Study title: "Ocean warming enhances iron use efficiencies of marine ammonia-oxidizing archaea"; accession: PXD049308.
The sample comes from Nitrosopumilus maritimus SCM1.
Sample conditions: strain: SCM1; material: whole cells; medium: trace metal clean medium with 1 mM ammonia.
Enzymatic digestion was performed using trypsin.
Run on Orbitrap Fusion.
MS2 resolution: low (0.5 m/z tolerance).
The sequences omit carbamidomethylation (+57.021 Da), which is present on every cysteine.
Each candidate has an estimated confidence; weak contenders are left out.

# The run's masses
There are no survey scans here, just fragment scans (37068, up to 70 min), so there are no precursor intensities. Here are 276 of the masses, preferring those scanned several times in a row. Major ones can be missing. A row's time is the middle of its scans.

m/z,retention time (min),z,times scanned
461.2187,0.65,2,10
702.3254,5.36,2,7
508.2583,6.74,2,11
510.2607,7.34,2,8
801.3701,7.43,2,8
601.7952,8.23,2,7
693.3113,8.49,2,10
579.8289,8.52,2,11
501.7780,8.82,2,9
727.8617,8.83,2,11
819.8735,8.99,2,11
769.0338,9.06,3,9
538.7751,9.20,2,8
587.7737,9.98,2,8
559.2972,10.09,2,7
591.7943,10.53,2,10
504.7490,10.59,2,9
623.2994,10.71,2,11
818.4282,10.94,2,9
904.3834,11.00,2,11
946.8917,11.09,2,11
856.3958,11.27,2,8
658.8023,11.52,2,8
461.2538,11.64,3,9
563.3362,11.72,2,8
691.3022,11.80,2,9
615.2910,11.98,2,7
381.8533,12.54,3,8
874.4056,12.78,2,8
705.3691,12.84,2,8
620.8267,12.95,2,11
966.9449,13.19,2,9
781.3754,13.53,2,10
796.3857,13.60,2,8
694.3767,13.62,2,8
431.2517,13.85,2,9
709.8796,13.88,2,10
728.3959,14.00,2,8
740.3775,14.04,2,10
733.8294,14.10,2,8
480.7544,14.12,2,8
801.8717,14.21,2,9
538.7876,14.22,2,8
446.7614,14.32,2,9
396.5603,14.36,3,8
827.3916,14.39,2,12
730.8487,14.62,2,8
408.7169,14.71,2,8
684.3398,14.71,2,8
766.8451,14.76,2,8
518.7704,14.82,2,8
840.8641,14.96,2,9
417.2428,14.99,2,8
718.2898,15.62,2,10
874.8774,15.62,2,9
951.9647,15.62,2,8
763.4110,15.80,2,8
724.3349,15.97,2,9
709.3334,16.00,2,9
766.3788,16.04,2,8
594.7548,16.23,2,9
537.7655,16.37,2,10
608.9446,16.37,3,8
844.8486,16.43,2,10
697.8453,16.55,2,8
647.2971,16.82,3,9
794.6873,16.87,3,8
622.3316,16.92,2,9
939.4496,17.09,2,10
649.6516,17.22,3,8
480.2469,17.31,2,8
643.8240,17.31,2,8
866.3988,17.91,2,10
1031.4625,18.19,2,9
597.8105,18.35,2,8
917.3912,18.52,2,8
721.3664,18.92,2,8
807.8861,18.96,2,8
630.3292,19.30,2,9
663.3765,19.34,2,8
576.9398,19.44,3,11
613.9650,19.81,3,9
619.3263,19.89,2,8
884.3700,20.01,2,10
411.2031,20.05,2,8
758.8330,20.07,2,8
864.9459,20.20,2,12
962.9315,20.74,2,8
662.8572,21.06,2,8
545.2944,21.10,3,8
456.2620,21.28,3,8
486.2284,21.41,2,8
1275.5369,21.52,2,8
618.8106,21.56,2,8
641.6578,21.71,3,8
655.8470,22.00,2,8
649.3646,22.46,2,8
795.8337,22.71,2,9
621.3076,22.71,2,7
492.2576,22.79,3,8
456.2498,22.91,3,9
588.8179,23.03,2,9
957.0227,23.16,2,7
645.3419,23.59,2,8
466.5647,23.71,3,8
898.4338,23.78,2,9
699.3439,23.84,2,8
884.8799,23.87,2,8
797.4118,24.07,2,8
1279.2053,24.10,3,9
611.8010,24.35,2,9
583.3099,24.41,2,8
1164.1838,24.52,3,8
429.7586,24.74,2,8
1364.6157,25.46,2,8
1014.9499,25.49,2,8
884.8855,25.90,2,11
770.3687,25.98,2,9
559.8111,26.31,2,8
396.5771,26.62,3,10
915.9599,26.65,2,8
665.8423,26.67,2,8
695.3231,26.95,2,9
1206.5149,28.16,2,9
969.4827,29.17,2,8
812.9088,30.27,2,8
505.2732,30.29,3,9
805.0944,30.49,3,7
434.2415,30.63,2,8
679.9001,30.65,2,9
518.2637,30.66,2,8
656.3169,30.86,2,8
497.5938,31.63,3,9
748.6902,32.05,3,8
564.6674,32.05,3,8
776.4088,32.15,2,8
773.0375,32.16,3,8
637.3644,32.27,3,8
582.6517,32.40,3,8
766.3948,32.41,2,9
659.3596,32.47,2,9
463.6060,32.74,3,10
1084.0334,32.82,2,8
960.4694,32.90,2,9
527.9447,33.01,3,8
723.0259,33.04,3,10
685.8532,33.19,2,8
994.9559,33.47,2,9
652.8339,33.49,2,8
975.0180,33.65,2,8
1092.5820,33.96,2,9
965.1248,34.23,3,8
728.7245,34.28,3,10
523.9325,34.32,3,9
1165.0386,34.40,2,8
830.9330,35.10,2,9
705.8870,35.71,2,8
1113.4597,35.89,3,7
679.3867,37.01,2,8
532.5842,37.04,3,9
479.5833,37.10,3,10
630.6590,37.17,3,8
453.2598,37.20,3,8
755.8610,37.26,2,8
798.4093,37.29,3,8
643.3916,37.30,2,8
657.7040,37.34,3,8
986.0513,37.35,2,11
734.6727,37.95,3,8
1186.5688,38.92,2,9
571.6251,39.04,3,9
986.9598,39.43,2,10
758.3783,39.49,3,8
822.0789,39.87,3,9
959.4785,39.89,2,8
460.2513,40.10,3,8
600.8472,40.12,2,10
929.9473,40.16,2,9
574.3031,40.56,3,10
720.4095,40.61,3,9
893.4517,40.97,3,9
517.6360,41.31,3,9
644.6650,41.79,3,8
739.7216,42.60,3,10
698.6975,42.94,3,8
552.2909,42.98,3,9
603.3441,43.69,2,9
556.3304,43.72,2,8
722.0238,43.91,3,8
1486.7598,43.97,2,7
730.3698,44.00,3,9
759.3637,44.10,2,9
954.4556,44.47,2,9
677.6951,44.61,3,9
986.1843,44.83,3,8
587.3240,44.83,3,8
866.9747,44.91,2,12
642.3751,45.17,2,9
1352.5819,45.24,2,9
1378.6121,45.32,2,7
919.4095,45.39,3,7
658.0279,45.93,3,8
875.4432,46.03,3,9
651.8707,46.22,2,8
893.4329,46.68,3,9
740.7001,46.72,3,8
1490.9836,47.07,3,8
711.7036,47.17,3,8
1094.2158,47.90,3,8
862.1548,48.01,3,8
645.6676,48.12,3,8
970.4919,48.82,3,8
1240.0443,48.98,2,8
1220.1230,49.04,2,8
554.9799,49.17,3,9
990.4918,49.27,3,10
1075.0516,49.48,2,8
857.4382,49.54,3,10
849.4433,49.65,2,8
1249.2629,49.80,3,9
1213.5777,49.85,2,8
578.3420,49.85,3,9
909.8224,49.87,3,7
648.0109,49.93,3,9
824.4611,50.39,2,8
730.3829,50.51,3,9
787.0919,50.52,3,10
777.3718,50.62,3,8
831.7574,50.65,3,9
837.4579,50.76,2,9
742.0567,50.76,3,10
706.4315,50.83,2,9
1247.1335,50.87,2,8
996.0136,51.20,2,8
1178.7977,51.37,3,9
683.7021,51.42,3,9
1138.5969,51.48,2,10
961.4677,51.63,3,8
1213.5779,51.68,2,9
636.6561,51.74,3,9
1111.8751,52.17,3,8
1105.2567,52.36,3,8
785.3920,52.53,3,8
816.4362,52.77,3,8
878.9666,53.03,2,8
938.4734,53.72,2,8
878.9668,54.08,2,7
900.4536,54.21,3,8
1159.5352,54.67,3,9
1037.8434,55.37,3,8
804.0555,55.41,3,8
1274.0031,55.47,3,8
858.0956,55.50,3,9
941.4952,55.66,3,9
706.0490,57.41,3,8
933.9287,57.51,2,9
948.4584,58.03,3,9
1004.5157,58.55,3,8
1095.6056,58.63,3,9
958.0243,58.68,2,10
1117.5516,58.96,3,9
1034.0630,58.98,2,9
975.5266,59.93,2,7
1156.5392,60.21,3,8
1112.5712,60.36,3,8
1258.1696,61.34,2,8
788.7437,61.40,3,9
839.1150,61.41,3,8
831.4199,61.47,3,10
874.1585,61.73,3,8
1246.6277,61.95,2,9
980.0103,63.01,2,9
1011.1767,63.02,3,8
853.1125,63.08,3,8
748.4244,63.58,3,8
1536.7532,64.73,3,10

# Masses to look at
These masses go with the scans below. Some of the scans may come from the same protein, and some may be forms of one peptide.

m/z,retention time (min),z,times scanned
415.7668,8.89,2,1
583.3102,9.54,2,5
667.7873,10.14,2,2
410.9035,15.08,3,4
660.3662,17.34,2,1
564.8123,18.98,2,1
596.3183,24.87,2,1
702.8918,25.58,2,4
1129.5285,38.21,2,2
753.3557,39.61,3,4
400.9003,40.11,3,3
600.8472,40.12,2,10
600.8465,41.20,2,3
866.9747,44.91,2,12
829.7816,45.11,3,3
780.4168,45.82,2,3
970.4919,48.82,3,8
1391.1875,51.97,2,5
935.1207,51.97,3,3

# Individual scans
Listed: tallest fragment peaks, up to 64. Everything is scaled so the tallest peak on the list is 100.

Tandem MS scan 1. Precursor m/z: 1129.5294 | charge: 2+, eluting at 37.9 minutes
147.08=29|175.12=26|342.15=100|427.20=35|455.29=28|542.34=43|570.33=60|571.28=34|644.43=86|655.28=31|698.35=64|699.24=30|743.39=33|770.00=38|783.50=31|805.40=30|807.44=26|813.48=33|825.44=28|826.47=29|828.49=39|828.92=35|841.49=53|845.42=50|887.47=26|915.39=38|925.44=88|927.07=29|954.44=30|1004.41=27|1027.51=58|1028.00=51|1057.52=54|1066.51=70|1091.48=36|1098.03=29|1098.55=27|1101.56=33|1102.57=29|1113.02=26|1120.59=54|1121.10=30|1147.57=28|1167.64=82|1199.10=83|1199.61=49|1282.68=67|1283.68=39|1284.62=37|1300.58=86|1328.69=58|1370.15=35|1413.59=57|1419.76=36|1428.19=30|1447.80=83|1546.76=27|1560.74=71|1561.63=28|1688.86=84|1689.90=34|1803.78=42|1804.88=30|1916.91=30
Assignment: FGHIDGAFMDTGPAWITHER
Reliability: 99%
Protein: Phosphonate ABC transporter, periplasmic phosphonate-binding protein (Nmar_0875, A9A1D6)
Fragment ions: 342.15 b3, 1688.86 y15, 1167.64 y10, 1560.74 y13, 1066.51 y9, 1282.68 y11, 698.35 b7, 570.33 b5, 1027.51 y18++, 1413.59 y12, 1120.59 prec-H2O++, 841.49 y6, 845.42 b8, 542.34 y4, 1803.78 y16, 1283.68 y11 13C, 1091.48 b10, 1689.90 y15 13C, 655.28 y5, 1804.88 y16 13C, 1916.91 y17, 699.24 b7 13C, 1561.63 y13 13C, 455.29 b4, 807.44 y14-H2O++, 175.12 y1

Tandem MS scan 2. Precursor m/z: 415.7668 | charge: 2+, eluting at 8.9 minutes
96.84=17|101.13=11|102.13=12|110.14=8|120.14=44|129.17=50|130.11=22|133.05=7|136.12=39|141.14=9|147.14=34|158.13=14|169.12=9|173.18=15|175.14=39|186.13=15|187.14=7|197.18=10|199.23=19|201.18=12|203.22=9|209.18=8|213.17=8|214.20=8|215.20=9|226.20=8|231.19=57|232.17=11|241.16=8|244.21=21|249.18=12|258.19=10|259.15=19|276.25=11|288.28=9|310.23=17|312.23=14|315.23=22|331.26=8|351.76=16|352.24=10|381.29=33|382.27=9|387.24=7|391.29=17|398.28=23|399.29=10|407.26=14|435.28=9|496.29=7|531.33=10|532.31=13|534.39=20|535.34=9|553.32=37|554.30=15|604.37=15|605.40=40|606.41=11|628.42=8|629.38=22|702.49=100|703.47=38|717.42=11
Assignment: KPAVFIR
Reliability: 99%
Protein: NAD kinase (nadK, A9A5D7)
Fragment ions: 702.49 y6, 120.14 imm(F), 605.40 y5, 175.14 y1, 703.47 y6 13C, 534.39 y4, 351.76 y6++, 158.13 y1-NH3, 606.41 y5 13C, 101.13 a1, 435.28 y3, 288.28 y2, 535.34 y4 13C, 209.18 b2-NH3, 226.20 b2, 628.42 a6

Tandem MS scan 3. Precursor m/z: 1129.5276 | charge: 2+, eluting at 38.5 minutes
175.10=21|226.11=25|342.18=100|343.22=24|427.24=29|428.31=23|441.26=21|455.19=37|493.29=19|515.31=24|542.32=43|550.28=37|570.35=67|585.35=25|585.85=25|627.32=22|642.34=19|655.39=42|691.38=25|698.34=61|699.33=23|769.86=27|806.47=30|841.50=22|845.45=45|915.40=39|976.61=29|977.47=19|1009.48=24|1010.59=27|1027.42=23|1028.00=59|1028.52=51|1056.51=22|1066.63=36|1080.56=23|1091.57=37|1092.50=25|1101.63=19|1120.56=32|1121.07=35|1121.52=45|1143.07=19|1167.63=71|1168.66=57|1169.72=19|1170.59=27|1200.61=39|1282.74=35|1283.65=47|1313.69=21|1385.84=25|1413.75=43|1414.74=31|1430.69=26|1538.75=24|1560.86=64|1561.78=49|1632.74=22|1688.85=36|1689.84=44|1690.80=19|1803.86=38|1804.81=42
Same precursor as scan 1. Shared peaks include that scan's y9, y10, y11, y12, y13, y15, y16 and y18++.
Assignment: FGHIDGAFMDTGPAWITHER
Reliability: 99%
Protein: Phosphonate ABC transporter, periplasmic phosphonate-binding protein (Nmar_0875, A9A1D6)
Fragment ions: 342.18 b3, 1167.63 y10, 570.35 b5, 1560.86 y13, 698.34 b7, 1168.66 y10 13C, 1561.78 y13 13C, 845.45 b8, 1689.84 y15 13C, 542.32 y4, 1413.75 y12, 655.39 y5, 1804.81 y16 13C, 1803.86 y16, 455.19 b4, 1091.57 b10, 1066.63 y9, 1688.85 y15, 1282.74 y11, 1120.56 prec-H2O++, 1414.74 y12 13C, 427.24 a4, 976.61 b9, 1092.50 b10 13C, 1009.48 y8, 1027.42 y18++, 699.33 b7 13C, 627.32 b6, 841.50 y6, 441.26 y3, 175.10 y1, 977.47 b9 13C

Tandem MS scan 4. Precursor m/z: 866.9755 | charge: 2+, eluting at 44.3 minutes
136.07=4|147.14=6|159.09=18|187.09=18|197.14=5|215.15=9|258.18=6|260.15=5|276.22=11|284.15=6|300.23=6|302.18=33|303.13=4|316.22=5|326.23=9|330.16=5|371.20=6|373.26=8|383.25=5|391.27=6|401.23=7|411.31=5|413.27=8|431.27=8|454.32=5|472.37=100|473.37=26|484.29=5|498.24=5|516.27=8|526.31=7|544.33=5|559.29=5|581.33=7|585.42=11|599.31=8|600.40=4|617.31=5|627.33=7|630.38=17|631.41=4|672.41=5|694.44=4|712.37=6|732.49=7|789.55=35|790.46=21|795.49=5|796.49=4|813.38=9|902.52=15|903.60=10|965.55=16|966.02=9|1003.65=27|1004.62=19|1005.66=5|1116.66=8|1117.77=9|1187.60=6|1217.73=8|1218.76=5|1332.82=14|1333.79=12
Assignment: SVDVDTLTIGFIPVEK
Reliability: 99%
Protein: Phosphonate ABC transporter, periplasmic phosphonate-binding protein (Nmar_0875, A9A1D6)
Fragment ions: 472.37 y4, 789.55 y7, 302.18 b3, 1003.65 y9, 473.37 y4 13C, 790.46 y7 13C, 1004.62 y9 13C, 187.09 b2, 159.09 a2, 902.52 y8, 1332.82 y12, 1333.79 y12 13C, 276.22 y2, 585.42 y5, 903.60 y8 13C, 813.38 b8-H2O, 1116.66 y10, 373.26 a4, 599.31 b6-H2O, 516.27 b5, 1217.73 y11, 401.23 b4, 732.49 y6, 284.15 b3-H2O, 258.18 y2-H2O, 147.14 y1, 712.37 b7-H2O, 1218.76 y11 13C, 617.31 b6, 454.32 y4-H2O, 498.24 b5-H2O, 383.25 b4-H2O

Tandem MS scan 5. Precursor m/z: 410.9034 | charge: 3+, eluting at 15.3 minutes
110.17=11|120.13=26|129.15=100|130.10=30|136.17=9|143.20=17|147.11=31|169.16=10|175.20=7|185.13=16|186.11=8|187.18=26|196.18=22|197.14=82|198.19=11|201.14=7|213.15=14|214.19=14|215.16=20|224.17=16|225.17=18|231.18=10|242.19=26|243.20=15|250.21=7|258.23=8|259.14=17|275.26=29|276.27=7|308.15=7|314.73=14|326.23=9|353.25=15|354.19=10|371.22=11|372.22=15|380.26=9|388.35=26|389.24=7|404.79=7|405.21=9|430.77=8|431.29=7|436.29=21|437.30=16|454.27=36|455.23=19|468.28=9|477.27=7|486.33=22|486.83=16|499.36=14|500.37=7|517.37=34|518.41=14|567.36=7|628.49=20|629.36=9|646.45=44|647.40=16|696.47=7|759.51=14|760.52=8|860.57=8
Assignment: QIETLEELKK
Reliability: 99%
Protein: NAD kinase (nadK, A9A5D7)
Fragment ions: 129.15 y1-H2O, 646.45 y5, 454.27 b4-H2O, 517.37 y4, 147.11 y1, 275.26 y2, 388.35 y3, 242.19 b2, 225.17 b2-NH3, 224.17 b2-H2O, 647.40 y5 13C, 353.25 b3-H2O, 214.19 a2, 759.51 y6, 499.36 y4-H2O, 518.41 y4 13C, 371.22 b3, 380.26 y6++, 405.21 prec-H2O+++, 860.57 y7, 760.52 y6 13C, 430.77 y7++, 258.23 y2-NH3, 567.36 b5-H2O, 696.47 b6-H2O, 389.24 y3 13C

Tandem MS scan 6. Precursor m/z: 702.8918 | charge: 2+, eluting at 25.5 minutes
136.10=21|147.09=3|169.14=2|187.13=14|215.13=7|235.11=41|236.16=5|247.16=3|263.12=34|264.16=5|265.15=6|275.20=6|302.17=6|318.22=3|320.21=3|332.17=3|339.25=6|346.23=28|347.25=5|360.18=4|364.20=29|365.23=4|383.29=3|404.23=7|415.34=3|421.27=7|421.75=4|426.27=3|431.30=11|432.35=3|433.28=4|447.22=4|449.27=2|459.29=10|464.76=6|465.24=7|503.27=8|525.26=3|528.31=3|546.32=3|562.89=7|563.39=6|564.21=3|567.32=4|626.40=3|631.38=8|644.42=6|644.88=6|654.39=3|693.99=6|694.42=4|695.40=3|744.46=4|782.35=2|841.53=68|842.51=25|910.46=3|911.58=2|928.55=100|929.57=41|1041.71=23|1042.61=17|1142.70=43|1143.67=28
Assignment: VYTISPIQVEGAK
Reliability: 99%
Protein: NAD kinase (nadK, A9A5D7)
Fragment ions: 928.55 y9, 841.53 y8, 1142.70 y11, 235.11 a2, 929.57 y9 13C, 263.12 b2, 364.20 b3, 346.23 b3-H2O, 1143.67 y11 13C, 842.51 y8 13C, 1041.71 y10, 136.10 imm(Y), 1042.61 y10 13C, 459.29 b4-H2O, 503.27 y5, 631.38 y6, 404.23 y4, 421.27 y8++, 275.20 y3, 464.76 y9++, 693.99 prec-H2O++, 744.46 y7, 365.23 b3 13C, 546.32 b5-H2O, 910.46 y9-H2O, 147.09 y1, 449.27 a4

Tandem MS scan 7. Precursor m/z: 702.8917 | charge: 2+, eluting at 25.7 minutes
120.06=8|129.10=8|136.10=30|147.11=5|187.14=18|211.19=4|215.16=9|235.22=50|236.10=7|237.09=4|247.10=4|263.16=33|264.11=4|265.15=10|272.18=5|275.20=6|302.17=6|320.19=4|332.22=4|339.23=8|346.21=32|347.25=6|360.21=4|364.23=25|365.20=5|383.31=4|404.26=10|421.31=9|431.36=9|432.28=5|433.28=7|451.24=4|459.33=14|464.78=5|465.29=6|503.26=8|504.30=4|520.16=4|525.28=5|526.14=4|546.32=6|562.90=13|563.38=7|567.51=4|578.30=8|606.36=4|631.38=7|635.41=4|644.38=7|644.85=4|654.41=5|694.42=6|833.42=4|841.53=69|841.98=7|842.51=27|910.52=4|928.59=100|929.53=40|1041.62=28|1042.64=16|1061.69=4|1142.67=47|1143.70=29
The same precursor as scan 6 and at about the same time. Recurring here: that scan's y5, y6, y8, y8++, y9, y9++, y10 and y11.
Assignment: VYTISPIQVEGAK
Reliability: 99%
Protein: NAD kinase (nadK, A9A5D7)
Fragment ions: 928.59 y9, 841.53 y8, 235.22 a2, 1142.67 y11, 929.53 y9 13C, 263.16 b2, 346.21 b3-H2O, 136.10 imm(Y), 1143.70 y11 13C, 1041.62 y10, 364.23 b3, 1042.64 y10 13C, 459.33 b4-H2O, 562.90 y11-H2O++, 404.26 y4, 421.31 y8++, 503.26 y5, 129.10 y1-H2O, 631.38 y6, 546.32 b5-H2O, 275.20 y3, 464.78 y9++, 147.11 y1, 365.20 b3 13C, 910.52 y9-H2O, 504.30 y5 13C

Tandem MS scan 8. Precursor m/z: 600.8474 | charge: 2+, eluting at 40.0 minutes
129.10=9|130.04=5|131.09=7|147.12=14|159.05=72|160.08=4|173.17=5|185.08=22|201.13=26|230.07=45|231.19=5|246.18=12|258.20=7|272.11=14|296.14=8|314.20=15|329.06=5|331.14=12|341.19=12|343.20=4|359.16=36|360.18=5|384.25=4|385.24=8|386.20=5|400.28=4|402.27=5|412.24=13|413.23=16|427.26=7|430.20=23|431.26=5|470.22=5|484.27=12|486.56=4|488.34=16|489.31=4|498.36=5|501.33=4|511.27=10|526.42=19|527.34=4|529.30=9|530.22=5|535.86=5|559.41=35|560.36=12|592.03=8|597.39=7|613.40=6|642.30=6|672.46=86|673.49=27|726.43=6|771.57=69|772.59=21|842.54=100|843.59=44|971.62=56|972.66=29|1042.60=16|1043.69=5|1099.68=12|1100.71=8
Assignment: TGAEAVLAELVK
Reliability: 99%
Protein: Phosphonate ABC transporter, periplasmic phosphonate-binding protein (Nmar_0875, A9A1D6)
Fragment ions: 842.54 y8, 672.46 y6, 159.05 b2, 771.57 y7, 971.62 y9, 230.07 b3, 843.59 y8 13C, 359.16 b4, 559.41 y5, 972.66 y9 13C, 673.49 y6 13C, 430.20 b5, 772.59 y7 13C, 488.34 y4, 1042.60 y10, 147.12 y1, 412.24 b5-H2O, 341.19 b4-H2O, 246.18 y2, 1099.68 y11, 331.14 a4, 560.36 y5 13C, 511.27 b6-H2O, 129.10 y1-H2O, 529.30 b6, 1100.71 y11 13C, 592.03 prec-H2O++, 131.09 a2, 642.30 b7, 431.26 b5 13C, 402.27 a5, 360.18 b4 13C, 1043.69 y10 13C, 470.22 y4-H2O, 501.33 a6, 489.31 y4 13C

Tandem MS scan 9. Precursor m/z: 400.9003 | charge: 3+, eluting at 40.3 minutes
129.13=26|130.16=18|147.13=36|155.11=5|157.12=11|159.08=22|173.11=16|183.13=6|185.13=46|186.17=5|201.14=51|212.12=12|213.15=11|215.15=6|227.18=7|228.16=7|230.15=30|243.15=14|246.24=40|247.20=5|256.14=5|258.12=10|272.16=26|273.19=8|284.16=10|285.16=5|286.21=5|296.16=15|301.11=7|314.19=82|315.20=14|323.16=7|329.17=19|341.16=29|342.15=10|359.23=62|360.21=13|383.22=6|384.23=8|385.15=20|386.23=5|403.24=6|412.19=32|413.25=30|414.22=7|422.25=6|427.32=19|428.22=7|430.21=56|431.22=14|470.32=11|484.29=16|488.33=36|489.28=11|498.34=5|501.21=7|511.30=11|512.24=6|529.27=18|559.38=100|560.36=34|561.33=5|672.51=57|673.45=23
Same neutral mass as scan 8, in a different charge state and at about the same time. Shared peaks include that scan's b3, b5, b6, y1, y2, y4, y5 and y6.
Assignment: TGAEAVLAELVK
Reliability: 99%
Protein: Phosphonate ABC transporter, periplasmic phosphonate-binding protein (Nmar_0875, A9A1D6)
Fragment ions: 559.38 y5, 359.23 y3 or b4, 672.51 y6, 430.21 b5, 246.24 y2, 488.33 y4, 147.13 y1, 560.36 y5 13C, 412.19 b5-H2O, 230.15 b3, 341.16 b4-H2O, 129.13 y1-H2O, 673.45 y6 13C, 159.08 b2, 529.27 b6, 431.22 b5 13C, 212.12 b3-H2O, 489.28 y4 13C, 511.30 b6-H2O, 470.32 y4-H2O, 256.14 b6-H2O++

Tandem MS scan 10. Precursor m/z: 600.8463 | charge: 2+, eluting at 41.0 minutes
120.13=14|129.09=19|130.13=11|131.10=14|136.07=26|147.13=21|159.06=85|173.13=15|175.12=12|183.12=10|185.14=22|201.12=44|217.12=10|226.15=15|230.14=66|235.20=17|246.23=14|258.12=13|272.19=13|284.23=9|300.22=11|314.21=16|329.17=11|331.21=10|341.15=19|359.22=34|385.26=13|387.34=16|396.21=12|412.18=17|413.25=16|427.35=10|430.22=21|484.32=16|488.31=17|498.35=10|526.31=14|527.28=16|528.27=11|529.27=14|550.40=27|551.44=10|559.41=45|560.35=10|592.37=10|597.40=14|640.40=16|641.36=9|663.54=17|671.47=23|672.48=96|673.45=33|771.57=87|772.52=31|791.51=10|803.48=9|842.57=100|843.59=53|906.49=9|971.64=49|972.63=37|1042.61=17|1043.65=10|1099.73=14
The same neutral mass as scan 9, in a different charge state. The peaks in common include that scan's b3, b5, b6, y1, y2, y4, y5 and y6.
Assignment: TGAEAVLAELVK
Reliability: 99%
Protein: Phosphonate ABC transporter, periplasmic phosphonate-binding protein (Nmar_0875, A9A1D6)
Fragment ions: 842.57 y8, 672.48 y6, 771.57 y7, 159.06 b2, 230.14 b3, 843.59 y8 13C, 971.64 y9, 559.41 y5, 972.63 y9 13C, 359.22 b4 or y3, 673.45 y6 13C, 772.52 y7 13C, 550.40 y11++, 430.22 b5, 147.13 y1, 129.09 y1-H2O, 341.15 b4-H2O, 1042.61 y10, 488.31 y4, 412.18 b5-H2O, 529.27 b6, 1099.73 y11, 131.10 a2, 246.23 y2, 1043.65 y10 13C, 331.21 a4, 560.35 y5 13C

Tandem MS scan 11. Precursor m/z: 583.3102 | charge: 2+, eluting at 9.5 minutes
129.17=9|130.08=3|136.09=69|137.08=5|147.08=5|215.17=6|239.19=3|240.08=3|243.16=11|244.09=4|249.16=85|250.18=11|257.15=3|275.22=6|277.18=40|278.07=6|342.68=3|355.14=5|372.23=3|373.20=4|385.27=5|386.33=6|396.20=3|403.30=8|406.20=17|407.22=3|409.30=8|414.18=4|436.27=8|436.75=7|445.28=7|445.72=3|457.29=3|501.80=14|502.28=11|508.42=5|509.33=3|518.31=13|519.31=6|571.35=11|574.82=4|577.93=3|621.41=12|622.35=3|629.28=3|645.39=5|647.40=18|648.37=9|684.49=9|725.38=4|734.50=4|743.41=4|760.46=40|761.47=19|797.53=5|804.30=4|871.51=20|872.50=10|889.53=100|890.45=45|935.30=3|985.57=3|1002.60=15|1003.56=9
Assignment: YLELEDQKK
Reliability: 99%
Protein: Phosphonate ABC transporter, periplasmic phosphonate-binding protein (Nmar_0875, A9A1D6)
Fragment ions: 889.53 y7, 249.16 a2, 890.45 y7 13C, 277.18 b2, 760.46 y6, 871.51 y7-H2O, 761.47 y6 13C, 647.40 y5, 406.20 b3, 1002.60 y8, 518.31 y4, 1003.56 y8 13C, 129.17 y1-H2O, 648.37 b5, 403.30 y3, 445.28 y7++, 519.31 b4, 275.22 y2, 386.33 y3-NH3, 385.27 y3-H2O, 147.08 y1, 743.41 y6-NH3, 257.15 y2-H2O, 629.28 y5-H2O, 985.57 y8-NH3, 407.22 b3 13C

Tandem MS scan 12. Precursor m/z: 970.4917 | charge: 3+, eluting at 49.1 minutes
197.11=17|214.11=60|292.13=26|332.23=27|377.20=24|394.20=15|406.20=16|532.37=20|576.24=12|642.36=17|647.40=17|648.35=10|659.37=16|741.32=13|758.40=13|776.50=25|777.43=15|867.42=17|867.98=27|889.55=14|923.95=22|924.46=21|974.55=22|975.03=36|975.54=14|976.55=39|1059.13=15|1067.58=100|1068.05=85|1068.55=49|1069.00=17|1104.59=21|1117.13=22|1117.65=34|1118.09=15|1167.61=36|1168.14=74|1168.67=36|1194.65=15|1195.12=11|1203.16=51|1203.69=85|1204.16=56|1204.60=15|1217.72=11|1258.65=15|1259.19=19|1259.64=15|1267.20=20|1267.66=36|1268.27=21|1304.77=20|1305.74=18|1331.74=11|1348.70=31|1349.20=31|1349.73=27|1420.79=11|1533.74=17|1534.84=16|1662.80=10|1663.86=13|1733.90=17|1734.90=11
Assignment: VNYQATVWTLAENDSLQSIEDTVGKK
Reliability: 99%
Protein: Phosphonate ABC transporter, periplasmic phosphonate-binding protein (Nmar_0875, A9A1D6)
Fragment ions: 1067.58 y19++ or b19++, 214.11 b2, 1203.16 y22++, 976.55 y9, 1167.61 y21++, 1348.70 y24++, 332.23 y3, 776.50 y7 or b7, 377.20 b3, 1117.13 y20++, 923.95 y17++, 974.55 y18++, 1104.59 y10, 1267.20 y23++, 532.37 y5, 1304.77 y12, 1305.74 y12 13C, 867.42 y16++, 1733.90 y16, 1533.74 y14, 647.40 y6, 197.11 b2-NH3, 1534.84 y14 13C, 659.37 b6-H2O, 889.55 y8, 758.40 b7-H2O or y7-H2O, 1663.86 y15 13C, 576.24 b5, 1734.90 y16 13C, 1217.72 y11, 1662.80 y15

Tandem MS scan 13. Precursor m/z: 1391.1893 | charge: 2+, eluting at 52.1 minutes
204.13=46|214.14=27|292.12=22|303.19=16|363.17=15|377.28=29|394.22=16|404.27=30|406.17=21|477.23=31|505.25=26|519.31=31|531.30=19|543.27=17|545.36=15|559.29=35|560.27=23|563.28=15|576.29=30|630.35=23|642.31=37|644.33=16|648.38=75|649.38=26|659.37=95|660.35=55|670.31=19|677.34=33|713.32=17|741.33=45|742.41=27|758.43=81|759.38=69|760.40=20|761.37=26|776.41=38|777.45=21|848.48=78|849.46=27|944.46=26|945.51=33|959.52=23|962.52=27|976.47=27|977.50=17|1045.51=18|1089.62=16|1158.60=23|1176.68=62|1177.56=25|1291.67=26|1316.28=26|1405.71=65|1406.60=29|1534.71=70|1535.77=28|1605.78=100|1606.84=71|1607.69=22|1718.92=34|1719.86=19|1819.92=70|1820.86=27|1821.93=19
Compared with scan 12, this peptide measures about 128.09 Da lighter. The peaks in common include that scan's b2, b3 and b5. Moved by the same mass: scan 12's y3 to 204.13 (y2 here), y5 to 404.27 (y4 here), y6 to 519.31 (y5 here), y8 to 761.37 (y7 here), y9 to 848.48 (y8 here).
Assignment: VNYQATVWTLAENDSLQSIEDTVGK
Reliability: 99%
Protein: Phosphonate ABC transporter, periplasmic phosphonate-binding protein (Nmar_0875, A9A1D6)
Fragment ions: 1605.78 y15, 659.37 b6-H2O, 758.43 b7-H2O, 848.48 y8, 648.38 y6, 1606.84 y15 13C, 1534.71 y14, 1819.92 y17, 1405.71 y13, 1176.68 y11 or b10, 204.13 y2, 776.41 b7, 559.29 b5-NH3, 1718.92 y16, 945.51 b8-NH3, 677.34 b6, 519.31 y5, 477.23 a4, 576.29 b5, 404.27 y4, 377.28 b3, 1406.60 y13 13C, 1535.77 y14 13C, 962.52 b8, 214.14 b2, 1820.86 y17 13C, 976.47 y9, 849.46 y8 13C, 1291.67 y12, 505.25 b4, 944.46 b8-H2O, 761.37 y7, 1158.60 b10-H2O or y11-H2O, 959.52 y9-NH3, 630.35 y6-H2O, 777.45 b7 13C, 1719.86 y16 13C, 1045.51 b9-H2O, 977.50 y9 13C, 1089.62 y10, 303.19 y3

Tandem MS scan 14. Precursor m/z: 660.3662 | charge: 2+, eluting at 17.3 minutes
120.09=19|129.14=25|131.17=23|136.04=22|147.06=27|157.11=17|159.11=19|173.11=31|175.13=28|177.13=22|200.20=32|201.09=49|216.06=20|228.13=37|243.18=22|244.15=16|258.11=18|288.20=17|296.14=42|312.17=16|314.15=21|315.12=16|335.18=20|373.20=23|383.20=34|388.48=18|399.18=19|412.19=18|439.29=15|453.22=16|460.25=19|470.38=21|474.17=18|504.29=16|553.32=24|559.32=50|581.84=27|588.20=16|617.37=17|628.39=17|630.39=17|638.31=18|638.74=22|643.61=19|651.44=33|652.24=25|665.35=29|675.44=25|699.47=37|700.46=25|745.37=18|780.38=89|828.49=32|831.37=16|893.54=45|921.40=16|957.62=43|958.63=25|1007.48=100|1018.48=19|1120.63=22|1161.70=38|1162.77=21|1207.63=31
Assignment: SAGFEEPITIKK
Reliability: 99%
Protein: NAD kinase (nadK, A9A5D7)
Fragment ions: 957.62 y8, 1161.70 y10, 699.47 y6, 651.44 prec-H2O++, 828.49 y7, 147.06 y1, 129.14 y1-H2O, 958.63 y8 13C, 131.17 a2, 1162.77 y10 13C, 335.18 a4, 216.06 b3, 120.09 imm(F), 159.11 b2, 474.17 b5-H2O, 831.37 b8

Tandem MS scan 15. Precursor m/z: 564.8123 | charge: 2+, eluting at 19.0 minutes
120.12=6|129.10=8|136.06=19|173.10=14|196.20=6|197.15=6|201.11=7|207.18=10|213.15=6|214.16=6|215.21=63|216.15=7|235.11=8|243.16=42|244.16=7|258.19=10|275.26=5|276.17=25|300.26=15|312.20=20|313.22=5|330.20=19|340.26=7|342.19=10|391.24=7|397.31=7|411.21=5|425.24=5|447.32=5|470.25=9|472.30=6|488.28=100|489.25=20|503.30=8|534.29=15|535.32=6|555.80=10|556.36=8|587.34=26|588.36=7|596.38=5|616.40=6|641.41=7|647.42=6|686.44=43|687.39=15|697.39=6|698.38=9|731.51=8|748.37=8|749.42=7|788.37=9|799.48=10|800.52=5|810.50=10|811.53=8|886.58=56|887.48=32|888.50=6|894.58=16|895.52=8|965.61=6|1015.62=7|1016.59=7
Assignment: LESIVVPDEK
Reliability: 99%
Protein: NAD kinase (nadK, A9A5D7)
Fragment ions: 488.28 y4, 215.21 a2, 886.58 y8, 686.44 y6, 243.16 b2, 887.48 y8 13C, 587.34 y5, 276.17 y2, 489.25 y4 13C, 312.20 b3-H2O, 330.20 b3, 687.39 y6 13C, 799.48 y7, 258.19 y2-H2O, 555.80 prec-H2O++, 470.25 y4-H2O, 129.10 y1-H2O, 641.41 b6, 391.24 y3, 588.36 y5 13C, 1015.62 y9, 425.24 b4-H2O, 800.52 y7 13C

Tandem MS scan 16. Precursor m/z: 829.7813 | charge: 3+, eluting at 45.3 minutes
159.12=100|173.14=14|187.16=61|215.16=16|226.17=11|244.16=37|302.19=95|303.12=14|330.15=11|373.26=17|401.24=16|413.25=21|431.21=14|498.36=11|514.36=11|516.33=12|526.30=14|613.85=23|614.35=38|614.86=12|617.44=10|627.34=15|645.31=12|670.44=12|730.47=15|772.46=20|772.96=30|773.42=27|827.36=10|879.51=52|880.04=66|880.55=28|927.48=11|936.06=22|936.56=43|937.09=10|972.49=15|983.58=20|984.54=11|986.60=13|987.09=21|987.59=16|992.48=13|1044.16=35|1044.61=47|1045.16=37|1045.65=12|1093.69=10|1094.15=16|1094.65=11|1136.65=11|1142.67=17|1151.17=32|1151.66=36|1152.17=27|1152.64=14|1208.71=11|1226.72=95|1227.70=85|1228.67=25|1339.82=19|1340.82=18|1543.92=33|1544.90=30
Against scan 4, this peptide measures about 754.39 Da heavier. Recurring here: scan 4's b2, b3, b4, b5 and b6. Moved by the same mass: that scan's y4 to 1226.72 (y11 here), y5 to 1339.82 (y12 here), y7 to 1543.92 (y14 here).
Assignment: SVDVDTLTIGFIPVEKADELTPK
Reliability: 99%
Protein: Phosphonate ABC transporter, periplasmic phosphonate-binding protein (Nmar_0875, A9A1D6)
Fragment ions: 159.12 a2, 302.19 b3, 1226.72 y11, 1227.70 y11 13C, 187.16 b2, 879.51 y16++, 244.16 y2, 1044.16 y19++, 1543.92 y14, 1151.17 y21++, 1544.90 y14 13C, 773.42 y7, 613.85 y11++, 936.06 y17++, 772.46 y14++, 983.58 b10-H2O, 1339.82 y12, 1340.82 y12 13C, 373.26 a4, 401.24 b4, 730.47 b7, 173.14 y3++, 986.60 y18++, 516.33 b5, 670.44 y12++, 498.36 b5-H2O, 226.17 y2-H2O, 984.54 b10-H2O 13C, 1208.71 y11-H2O, 1093.69 y20++, 617.44 b6

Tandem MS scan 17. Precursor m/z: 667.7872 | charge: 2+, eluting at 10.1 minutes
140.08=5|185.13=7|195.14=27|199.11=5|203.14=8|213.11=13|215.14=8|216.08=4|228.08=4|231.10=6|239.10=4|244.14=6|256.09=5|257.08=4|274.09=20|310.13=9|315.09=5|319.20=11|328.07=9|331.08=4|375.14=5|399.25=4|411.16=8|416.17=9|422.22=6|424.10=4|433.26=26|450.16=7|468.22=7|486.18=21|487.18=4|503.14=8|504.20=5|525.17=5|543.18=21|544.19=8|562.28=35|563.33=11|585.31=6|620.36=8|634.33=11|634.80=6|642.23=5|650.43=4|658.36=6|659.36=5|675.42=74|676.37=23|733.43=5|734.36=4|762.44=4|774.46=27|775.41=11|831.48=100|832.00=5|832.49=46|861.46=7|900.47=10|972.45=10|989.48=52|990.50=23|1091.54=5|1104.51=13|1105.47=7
Assignment: not identified

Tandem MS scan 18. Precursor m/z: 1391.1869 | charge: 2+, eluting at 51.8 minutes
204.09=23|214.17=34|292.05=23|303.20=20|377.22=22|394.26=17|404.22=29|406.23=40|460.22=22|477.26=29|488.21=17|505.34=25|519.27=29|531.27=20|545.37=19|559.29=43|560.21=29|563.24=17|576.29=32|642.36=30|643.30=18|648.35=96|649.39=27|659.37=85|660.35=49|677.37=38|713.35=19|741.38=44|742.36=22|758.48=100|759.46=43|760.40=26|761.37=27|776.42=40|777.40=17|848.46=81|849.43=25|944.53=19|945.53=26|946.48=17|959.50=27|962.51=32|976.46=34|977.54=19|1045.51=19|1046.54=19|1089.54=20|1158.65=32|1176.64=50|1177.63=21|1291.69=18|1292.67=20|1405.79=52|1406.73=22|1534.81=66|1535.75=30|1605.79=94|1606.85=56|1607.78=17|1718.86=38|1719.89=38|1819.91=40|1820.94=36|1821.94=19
The same precursor as scan 13 and at about the same time. Shared peaks include scan 13's y9, y10, y12, y13, y14, y15, y16 and y17.
Assignment: VNYQATVWTLAENDSLQSIEDTVGK
Reliability: 99%
Protein: Phosphonate ABC transporter, periplasmic phosphonate-binding protein (Nmar_0875, A9A1D6)
Fragment ions: 758.48 b7-H2O, 648.35 y6, 1605.79 y15, 659.37 b6-H2O, 848.46 y8, 1534.81 y14, 1606.85 y15 13C, 1405.79 y13, 1176.64 y11 or b10, 559.29 b5-NH3, 759.46 b7-H2O 13C, 1819.91 y17, 776.42 b7, 1718.86 y16, 677.37 b6, 1719.89 y16 13C, 1820.94 y17 13C, 214.17 b2, 976.46 y9, 1158.65 b10-H2O, 962.51 b8, 576.29 b5, 1535.75 y14 13C, 477.26 a4, 519.27 y5, 404.22 y4, 959.50 y9-NH3, 761.37 y7, 945.53 b8-NH3, 505.34 b4, 849.43 y8 13C, 204.09 y2, 377.22 b3, 1406.73 y13 13C, 1089.54 y10, 303.20 y3, 1046.54 b9-NH3, 1045.51 b9-H2O, 944.53 b8-H2O, 977.54 y9 13C, 1291.69 y12, 777.40 b7 13C, 946.48 b8-NH3 13C, 488.21 b4-NH3

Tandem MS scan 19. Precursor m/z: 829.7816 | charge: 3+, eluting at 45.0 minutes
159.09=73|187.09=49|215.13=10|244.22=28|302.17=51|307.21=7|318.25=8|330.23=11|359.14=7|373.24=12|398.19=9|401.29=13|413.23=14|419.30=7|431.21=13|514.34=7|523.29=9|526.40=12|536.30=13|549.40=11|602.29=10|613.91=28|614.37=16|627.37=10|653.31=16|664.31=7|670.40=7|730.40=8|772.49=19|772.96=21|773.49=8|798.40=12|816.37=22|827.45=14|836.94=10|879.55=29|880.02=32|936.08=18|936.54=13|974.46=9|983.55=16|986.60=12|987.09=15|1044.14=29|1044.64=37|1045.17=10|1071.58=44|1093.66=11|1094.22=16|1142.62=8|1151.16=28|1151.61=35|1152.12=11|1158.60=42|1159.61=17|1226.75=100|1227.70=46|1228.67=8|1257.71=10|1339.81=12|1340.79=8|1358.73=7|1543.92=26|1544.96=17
The same precursor as scan 16 and at about the same time. Recurring here: scan 16's y14, y14++, y16++, y17++, y18++, y19++, y20++ and y21++.
Assignment: SVDVDTLTIGFIPVEKADELTPK
Reliability: 99%
Protein: Phosphonate ABC transporter, periplasmic phosphonate-binding protein (Nmar_0875, A9A1D6)
Fragment ions: 1226.75 y11, 159.09 a2, 302.17 b3, 187.09 b2, 1227.70 y11 13C, 1071.58 b20++, 1151.61 y21++, 879.55 y16++, 1044.14 y19++, 244.22 y2, 613.91 y11++, 1543.92 y14, 772.49 y14++, 936.08 y17++, 1544.96 y14 13C, 983.55 b10-H2O, 401.29 b4, 1339.81 y12, 986.60 y18++, 373.24 a4, 1093.66 y20++, 730.40 b7, 773.49 y7, 670.40 y12++, 1358.73 b13

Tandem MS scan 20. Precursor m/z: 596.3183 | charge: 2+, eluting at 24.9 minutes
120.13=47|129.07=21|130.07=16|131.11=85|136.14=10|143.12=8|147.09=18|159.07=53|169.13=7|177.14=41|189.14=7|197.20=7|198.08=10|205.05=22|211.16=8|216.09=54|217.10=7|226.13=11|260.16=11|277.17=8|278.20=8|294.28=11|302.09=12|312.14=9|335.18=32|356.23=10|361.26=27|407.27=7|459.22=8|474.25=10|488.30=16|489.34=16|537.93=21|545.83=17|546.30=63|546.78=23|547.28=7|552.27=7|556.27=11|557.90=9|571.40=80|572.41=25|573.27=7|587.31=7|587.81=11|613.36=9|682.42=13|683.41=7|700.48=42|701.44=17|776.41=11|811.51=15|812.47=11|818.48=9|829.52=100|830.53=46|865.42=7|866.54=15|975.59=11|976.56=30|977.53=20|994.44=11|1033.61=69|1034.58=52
Relative to scan 14, the neutral mass is about 128.10 Da lighter. Shared peaks include that scan's b2, b3 and y1. Moved by the same mass: scan 14's y6 to 571.40 (y5 here), y7 to 700.48 (y6 here), y8 to 829.52 (y7 here), y10 to 1033.61 (y9 here).
Assignment: SAGFEEPITIK
Reliability: 99%
Protein: NAD kinase (nadK, A9A5D7)
Fragment ions: 829.52 y7, 131.11 a2, 571.40 y5, 1033.61 y9, 216.09 b3, 159.07 b2, 1034.58 y9 13C, 120.13 imm(F), 830.53 y7 13C, 700.48 y6, 335.18 a4, 976.56 y8, 361.26 y3, 572.41 y5 13C, 129.07 y1-H2O, 977.53 y8 13C, 147.09 y1, 701.44 y6 13C, 811.51 y7-H2O, 682.42 y6-H2O, 260.16 y2, 474.25 b5-H2O or y4, 198.08 b3-H2O, 277.17 y5-H2O++, 587.31 prec-H2O++

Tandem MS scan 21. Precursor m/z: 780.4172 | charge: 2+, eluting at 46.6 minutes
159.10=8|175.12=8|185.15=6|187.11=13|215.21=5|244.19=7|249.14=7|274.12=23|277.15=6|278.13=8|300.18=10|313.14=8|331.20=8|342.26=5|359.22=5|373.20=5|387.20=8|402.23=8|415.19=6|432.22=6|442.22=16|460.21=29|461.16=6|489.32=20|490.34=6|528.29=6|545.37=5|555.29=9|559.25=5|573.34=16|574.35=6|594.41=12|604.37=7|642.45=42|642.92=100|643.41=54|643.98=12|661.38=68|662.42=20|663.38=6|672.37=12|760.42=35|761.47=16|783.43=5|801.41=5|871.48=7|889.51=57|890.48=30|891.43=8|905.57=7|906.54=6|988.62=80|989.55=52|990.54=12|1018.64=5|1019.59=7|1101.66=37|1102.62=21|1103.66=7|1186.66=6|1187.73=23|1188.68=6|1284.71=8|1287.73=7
Assignment: EFPPALNEIFINR
Reliability: 90%
Protein: NAD kinase (nadK, A9A5D7)
Fragment ions: 642.45 y11++, 175.12 y1, 387.20 y6-H2O++, 402.23 y3, 249.14 a2, 905.57 y7, 1186.66 y10, 277.15 b2, 545.37 y9++, 1018.64 y8

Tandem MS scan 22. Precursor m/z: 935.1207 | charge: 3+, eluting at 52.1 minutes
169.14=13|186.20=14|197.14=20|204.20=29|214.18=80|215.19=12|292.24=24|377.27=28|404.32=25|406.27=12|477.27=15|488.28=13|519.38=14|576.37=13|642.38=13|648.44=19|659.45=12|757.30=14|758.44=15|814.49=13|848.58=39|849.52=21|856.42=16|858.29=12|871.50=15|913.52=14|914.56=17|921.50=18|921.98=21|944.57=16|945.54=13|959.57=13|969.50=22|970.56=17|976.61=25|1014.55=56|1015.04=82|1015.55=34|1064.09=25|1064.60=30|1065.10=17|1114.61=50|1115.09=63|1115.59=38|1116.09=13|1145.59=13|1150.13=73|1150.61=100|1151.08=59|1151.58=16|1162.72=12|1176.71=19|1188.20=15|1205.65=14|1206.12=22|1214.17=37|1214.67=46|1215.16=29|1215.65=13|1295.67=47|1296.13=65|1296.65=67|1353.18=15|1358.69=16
Against scan 13, the neutral mass is about 21.98 Da heavier. Recurring here: that scan's b3, b5, y2, y4, y5, y6, y8 and y9.
Assignment: VNYQATVWTLAENDSLQSIEDTVGK, carrying a sodium ion in place of a proton (+21.982 Da) at an undetermined site
Reliability: 90%
Protein: Phosphonate ABC transporter, periplasmic phosphonate-binding protein (Nmar_0875, A9A1D6)
Fragment ions: 214.18 b2, 1150.13 y21++, 1014.55 y18++, 1114.61 y20++, 1295.67 y23++, 848.58 y8, 1214.17 y22++, 204.20 y2, 377.27 b3, 1064.09 y19++, 404.32 y4, 976.61 y9, 969.50 b17-H2O++, 849.52 y8 13C, 197.14 b2-NH3, 1176.71 y11 or b10, 648.44 y6, 921.50 y17++, 914.56 b16++, 944.57 b8-H2O, 758.44 b7-H2O, 477.27 a4, 519.38 y5, 186.20 a2 or y2-H2O, 959.57 y9-NH3, 576.37 b5, 488.28 b4-NH3, 814.49 y15++ or b14++, 659.45 b6-H2O, 858.29 b15++

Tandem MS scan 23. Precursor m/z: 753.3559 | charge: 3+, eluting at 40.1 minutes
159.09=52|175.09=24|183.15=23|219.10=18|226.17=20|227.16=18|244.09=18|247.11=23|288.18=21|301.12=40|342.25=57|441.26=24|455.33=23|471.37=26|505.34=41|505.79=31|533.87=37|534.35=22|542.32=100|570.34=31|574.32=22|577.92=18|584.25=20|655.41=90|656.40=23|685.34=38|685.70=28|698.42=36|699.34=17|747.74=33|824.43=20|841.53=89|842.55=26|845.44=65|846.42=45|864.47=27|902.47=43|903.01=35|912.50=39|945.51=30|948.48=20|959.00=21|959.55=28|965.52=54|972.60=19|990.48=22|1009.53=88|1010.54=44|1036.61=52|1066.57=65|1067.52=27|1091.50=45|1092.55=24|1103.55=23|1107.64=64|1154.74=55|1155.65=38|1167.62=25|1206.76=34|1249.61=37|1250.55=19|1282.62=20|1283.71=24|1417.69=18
Same neutral mass as scan 1, at another charge, but 2 min later. Recurring here: that scan's b10, y1, y4, y5, y6, y9, y10 and y11.
Assignment: FGHIDGAFMDTGPAWITHER
Reliability: 99%
Protein: Phosphonate ABC transporter, periplasmic phosphonate-binding protein (Nmar_0875, A9A1D6)
Fragment ions: 542.32 y4, 655.41 y5, 841.53 y6, 1009.53 y8, 845.44 b8, 1066.57 y9, 342.25 b3, 159.09 imm(W), 1091.50 b10, 846.42 b8 13C, 1010.54 y8 13C, 902.47 y16++, 505.34 y8++, 912.50 y7, 685.34 y18+++, 1249.61 b12, 533.87 y9++, 698.42 b7, 747.74 prec-H2O+++, 570.34 b5, 1067.52 y9 13C, 842.55 y6 13C, 1167.62 y10, 175.09 y1, 1092.55 b10 13C, 441.26 y3, 656.40 y5 13C, 455.33 b4, 959.00 y17++, 824.43 y6-NH3, 1282.62 y11, 584.25 y10++, 948.48 a9, 1250.55 b12 13C, 1417.69 b14, 699.34 b7 13C

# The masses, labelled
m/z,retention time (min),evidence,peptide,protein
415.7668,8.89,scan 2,KPAVFIR,nadK
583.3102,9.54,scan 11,YLELEDQKK,"Phosphonate ABC transporter, periplasmic phosphonate-binding protein (A9A1D6)"
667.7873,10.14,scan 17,unknown,-
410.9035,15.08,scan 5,QIETLEELKK,nadK
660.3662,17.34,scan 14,SAGFEEPITIKK,nadK
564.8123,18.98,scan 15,LESIVVPDEK,nadK
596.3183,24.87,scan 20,SAGFEEPITIK,nadK
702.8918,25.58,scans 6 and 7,VYTISPIQVEGAK,nadK
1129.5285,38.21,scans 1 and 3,FGHIDGAFMDTGPAWITHER,"Phosphonate ABC transporter, periplasmic phosphonate-binding protein (A9A1D6)"
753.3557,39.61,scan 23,FGHIDGAFMDTGPAWITHER,"Phosphonate ABC transporter, periplasmic phosphonate-binding protein (A9A1D6)"
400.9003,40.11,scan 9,TGAEAVLAELVK,"Phosphonate ABC transporter, periplasmic phosphonate-binding protein (A9A1D6)"
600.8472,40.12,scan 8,TGAEAVLAELVK,"Phosphonate ABC transporter, periplasmic phosphonate-binding protein (A9A1D6)"
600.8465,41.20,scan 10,TGAEAVLAELVK,"Phosphonate ABC transporter, periplasmic phosphonate-binding protein (A9A1D6)"
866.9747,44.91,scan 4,SVDVDTLTIGFIPVEK,"Phosphonate ABC transporter, periplasmic phosphonate-binding protein (A9A1D6)"
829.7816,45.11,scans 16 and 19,SVDVDTLTIGFIPVEKADELTPK,"Phosphonate ABC transporter, periplasmic phosphonate-binding protein (A9A1D6)"
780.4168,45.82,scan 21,EFPPALNEIFINR,nadK
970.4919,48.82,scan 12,VNYQATVWTLAENDSLQSIEDTVGKK,"Phosphonate ABC transporter, periplasmic phosphonate-binding protein (A9A1D6)"
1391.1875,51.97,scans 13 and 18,VNYQATVWTLAENDSLQSIEDTVGK,"Phosphonate ABC transporter, periplasmic phosphonate-binding protein (A9A1D6)"
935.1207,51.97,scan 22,VNYQATVWTLAENDSLQSIEDTVGK with a sodium ion in place of a proton (+21.982 Da); the site is not settled,"Phosphonate ABC transporter, periplasmic phosphonate-binding protein (A9A1D6)"

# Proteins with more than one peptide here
- Scans 1, 3, 4, 8, 9, 10, 11, 12, 13, 16, 18, 19, 22 and 23: 7 peptides of Phosphonate ABC transporter, periplasmic phosphonate-binding protein (Nmar_0875, A9A1D6). These scans cover residues 75-97, 130-161, 164-189 and 266-274 of its 362 residues.
- Scans 2, 5, 6, 7, 14, 15, 20 and 21: 7 peptides of NAD kinase (nadK, A9A5D7). These scans cover residues 42-64, 140-152, 215-224, 244-255 and 258-264 of its 278 residues.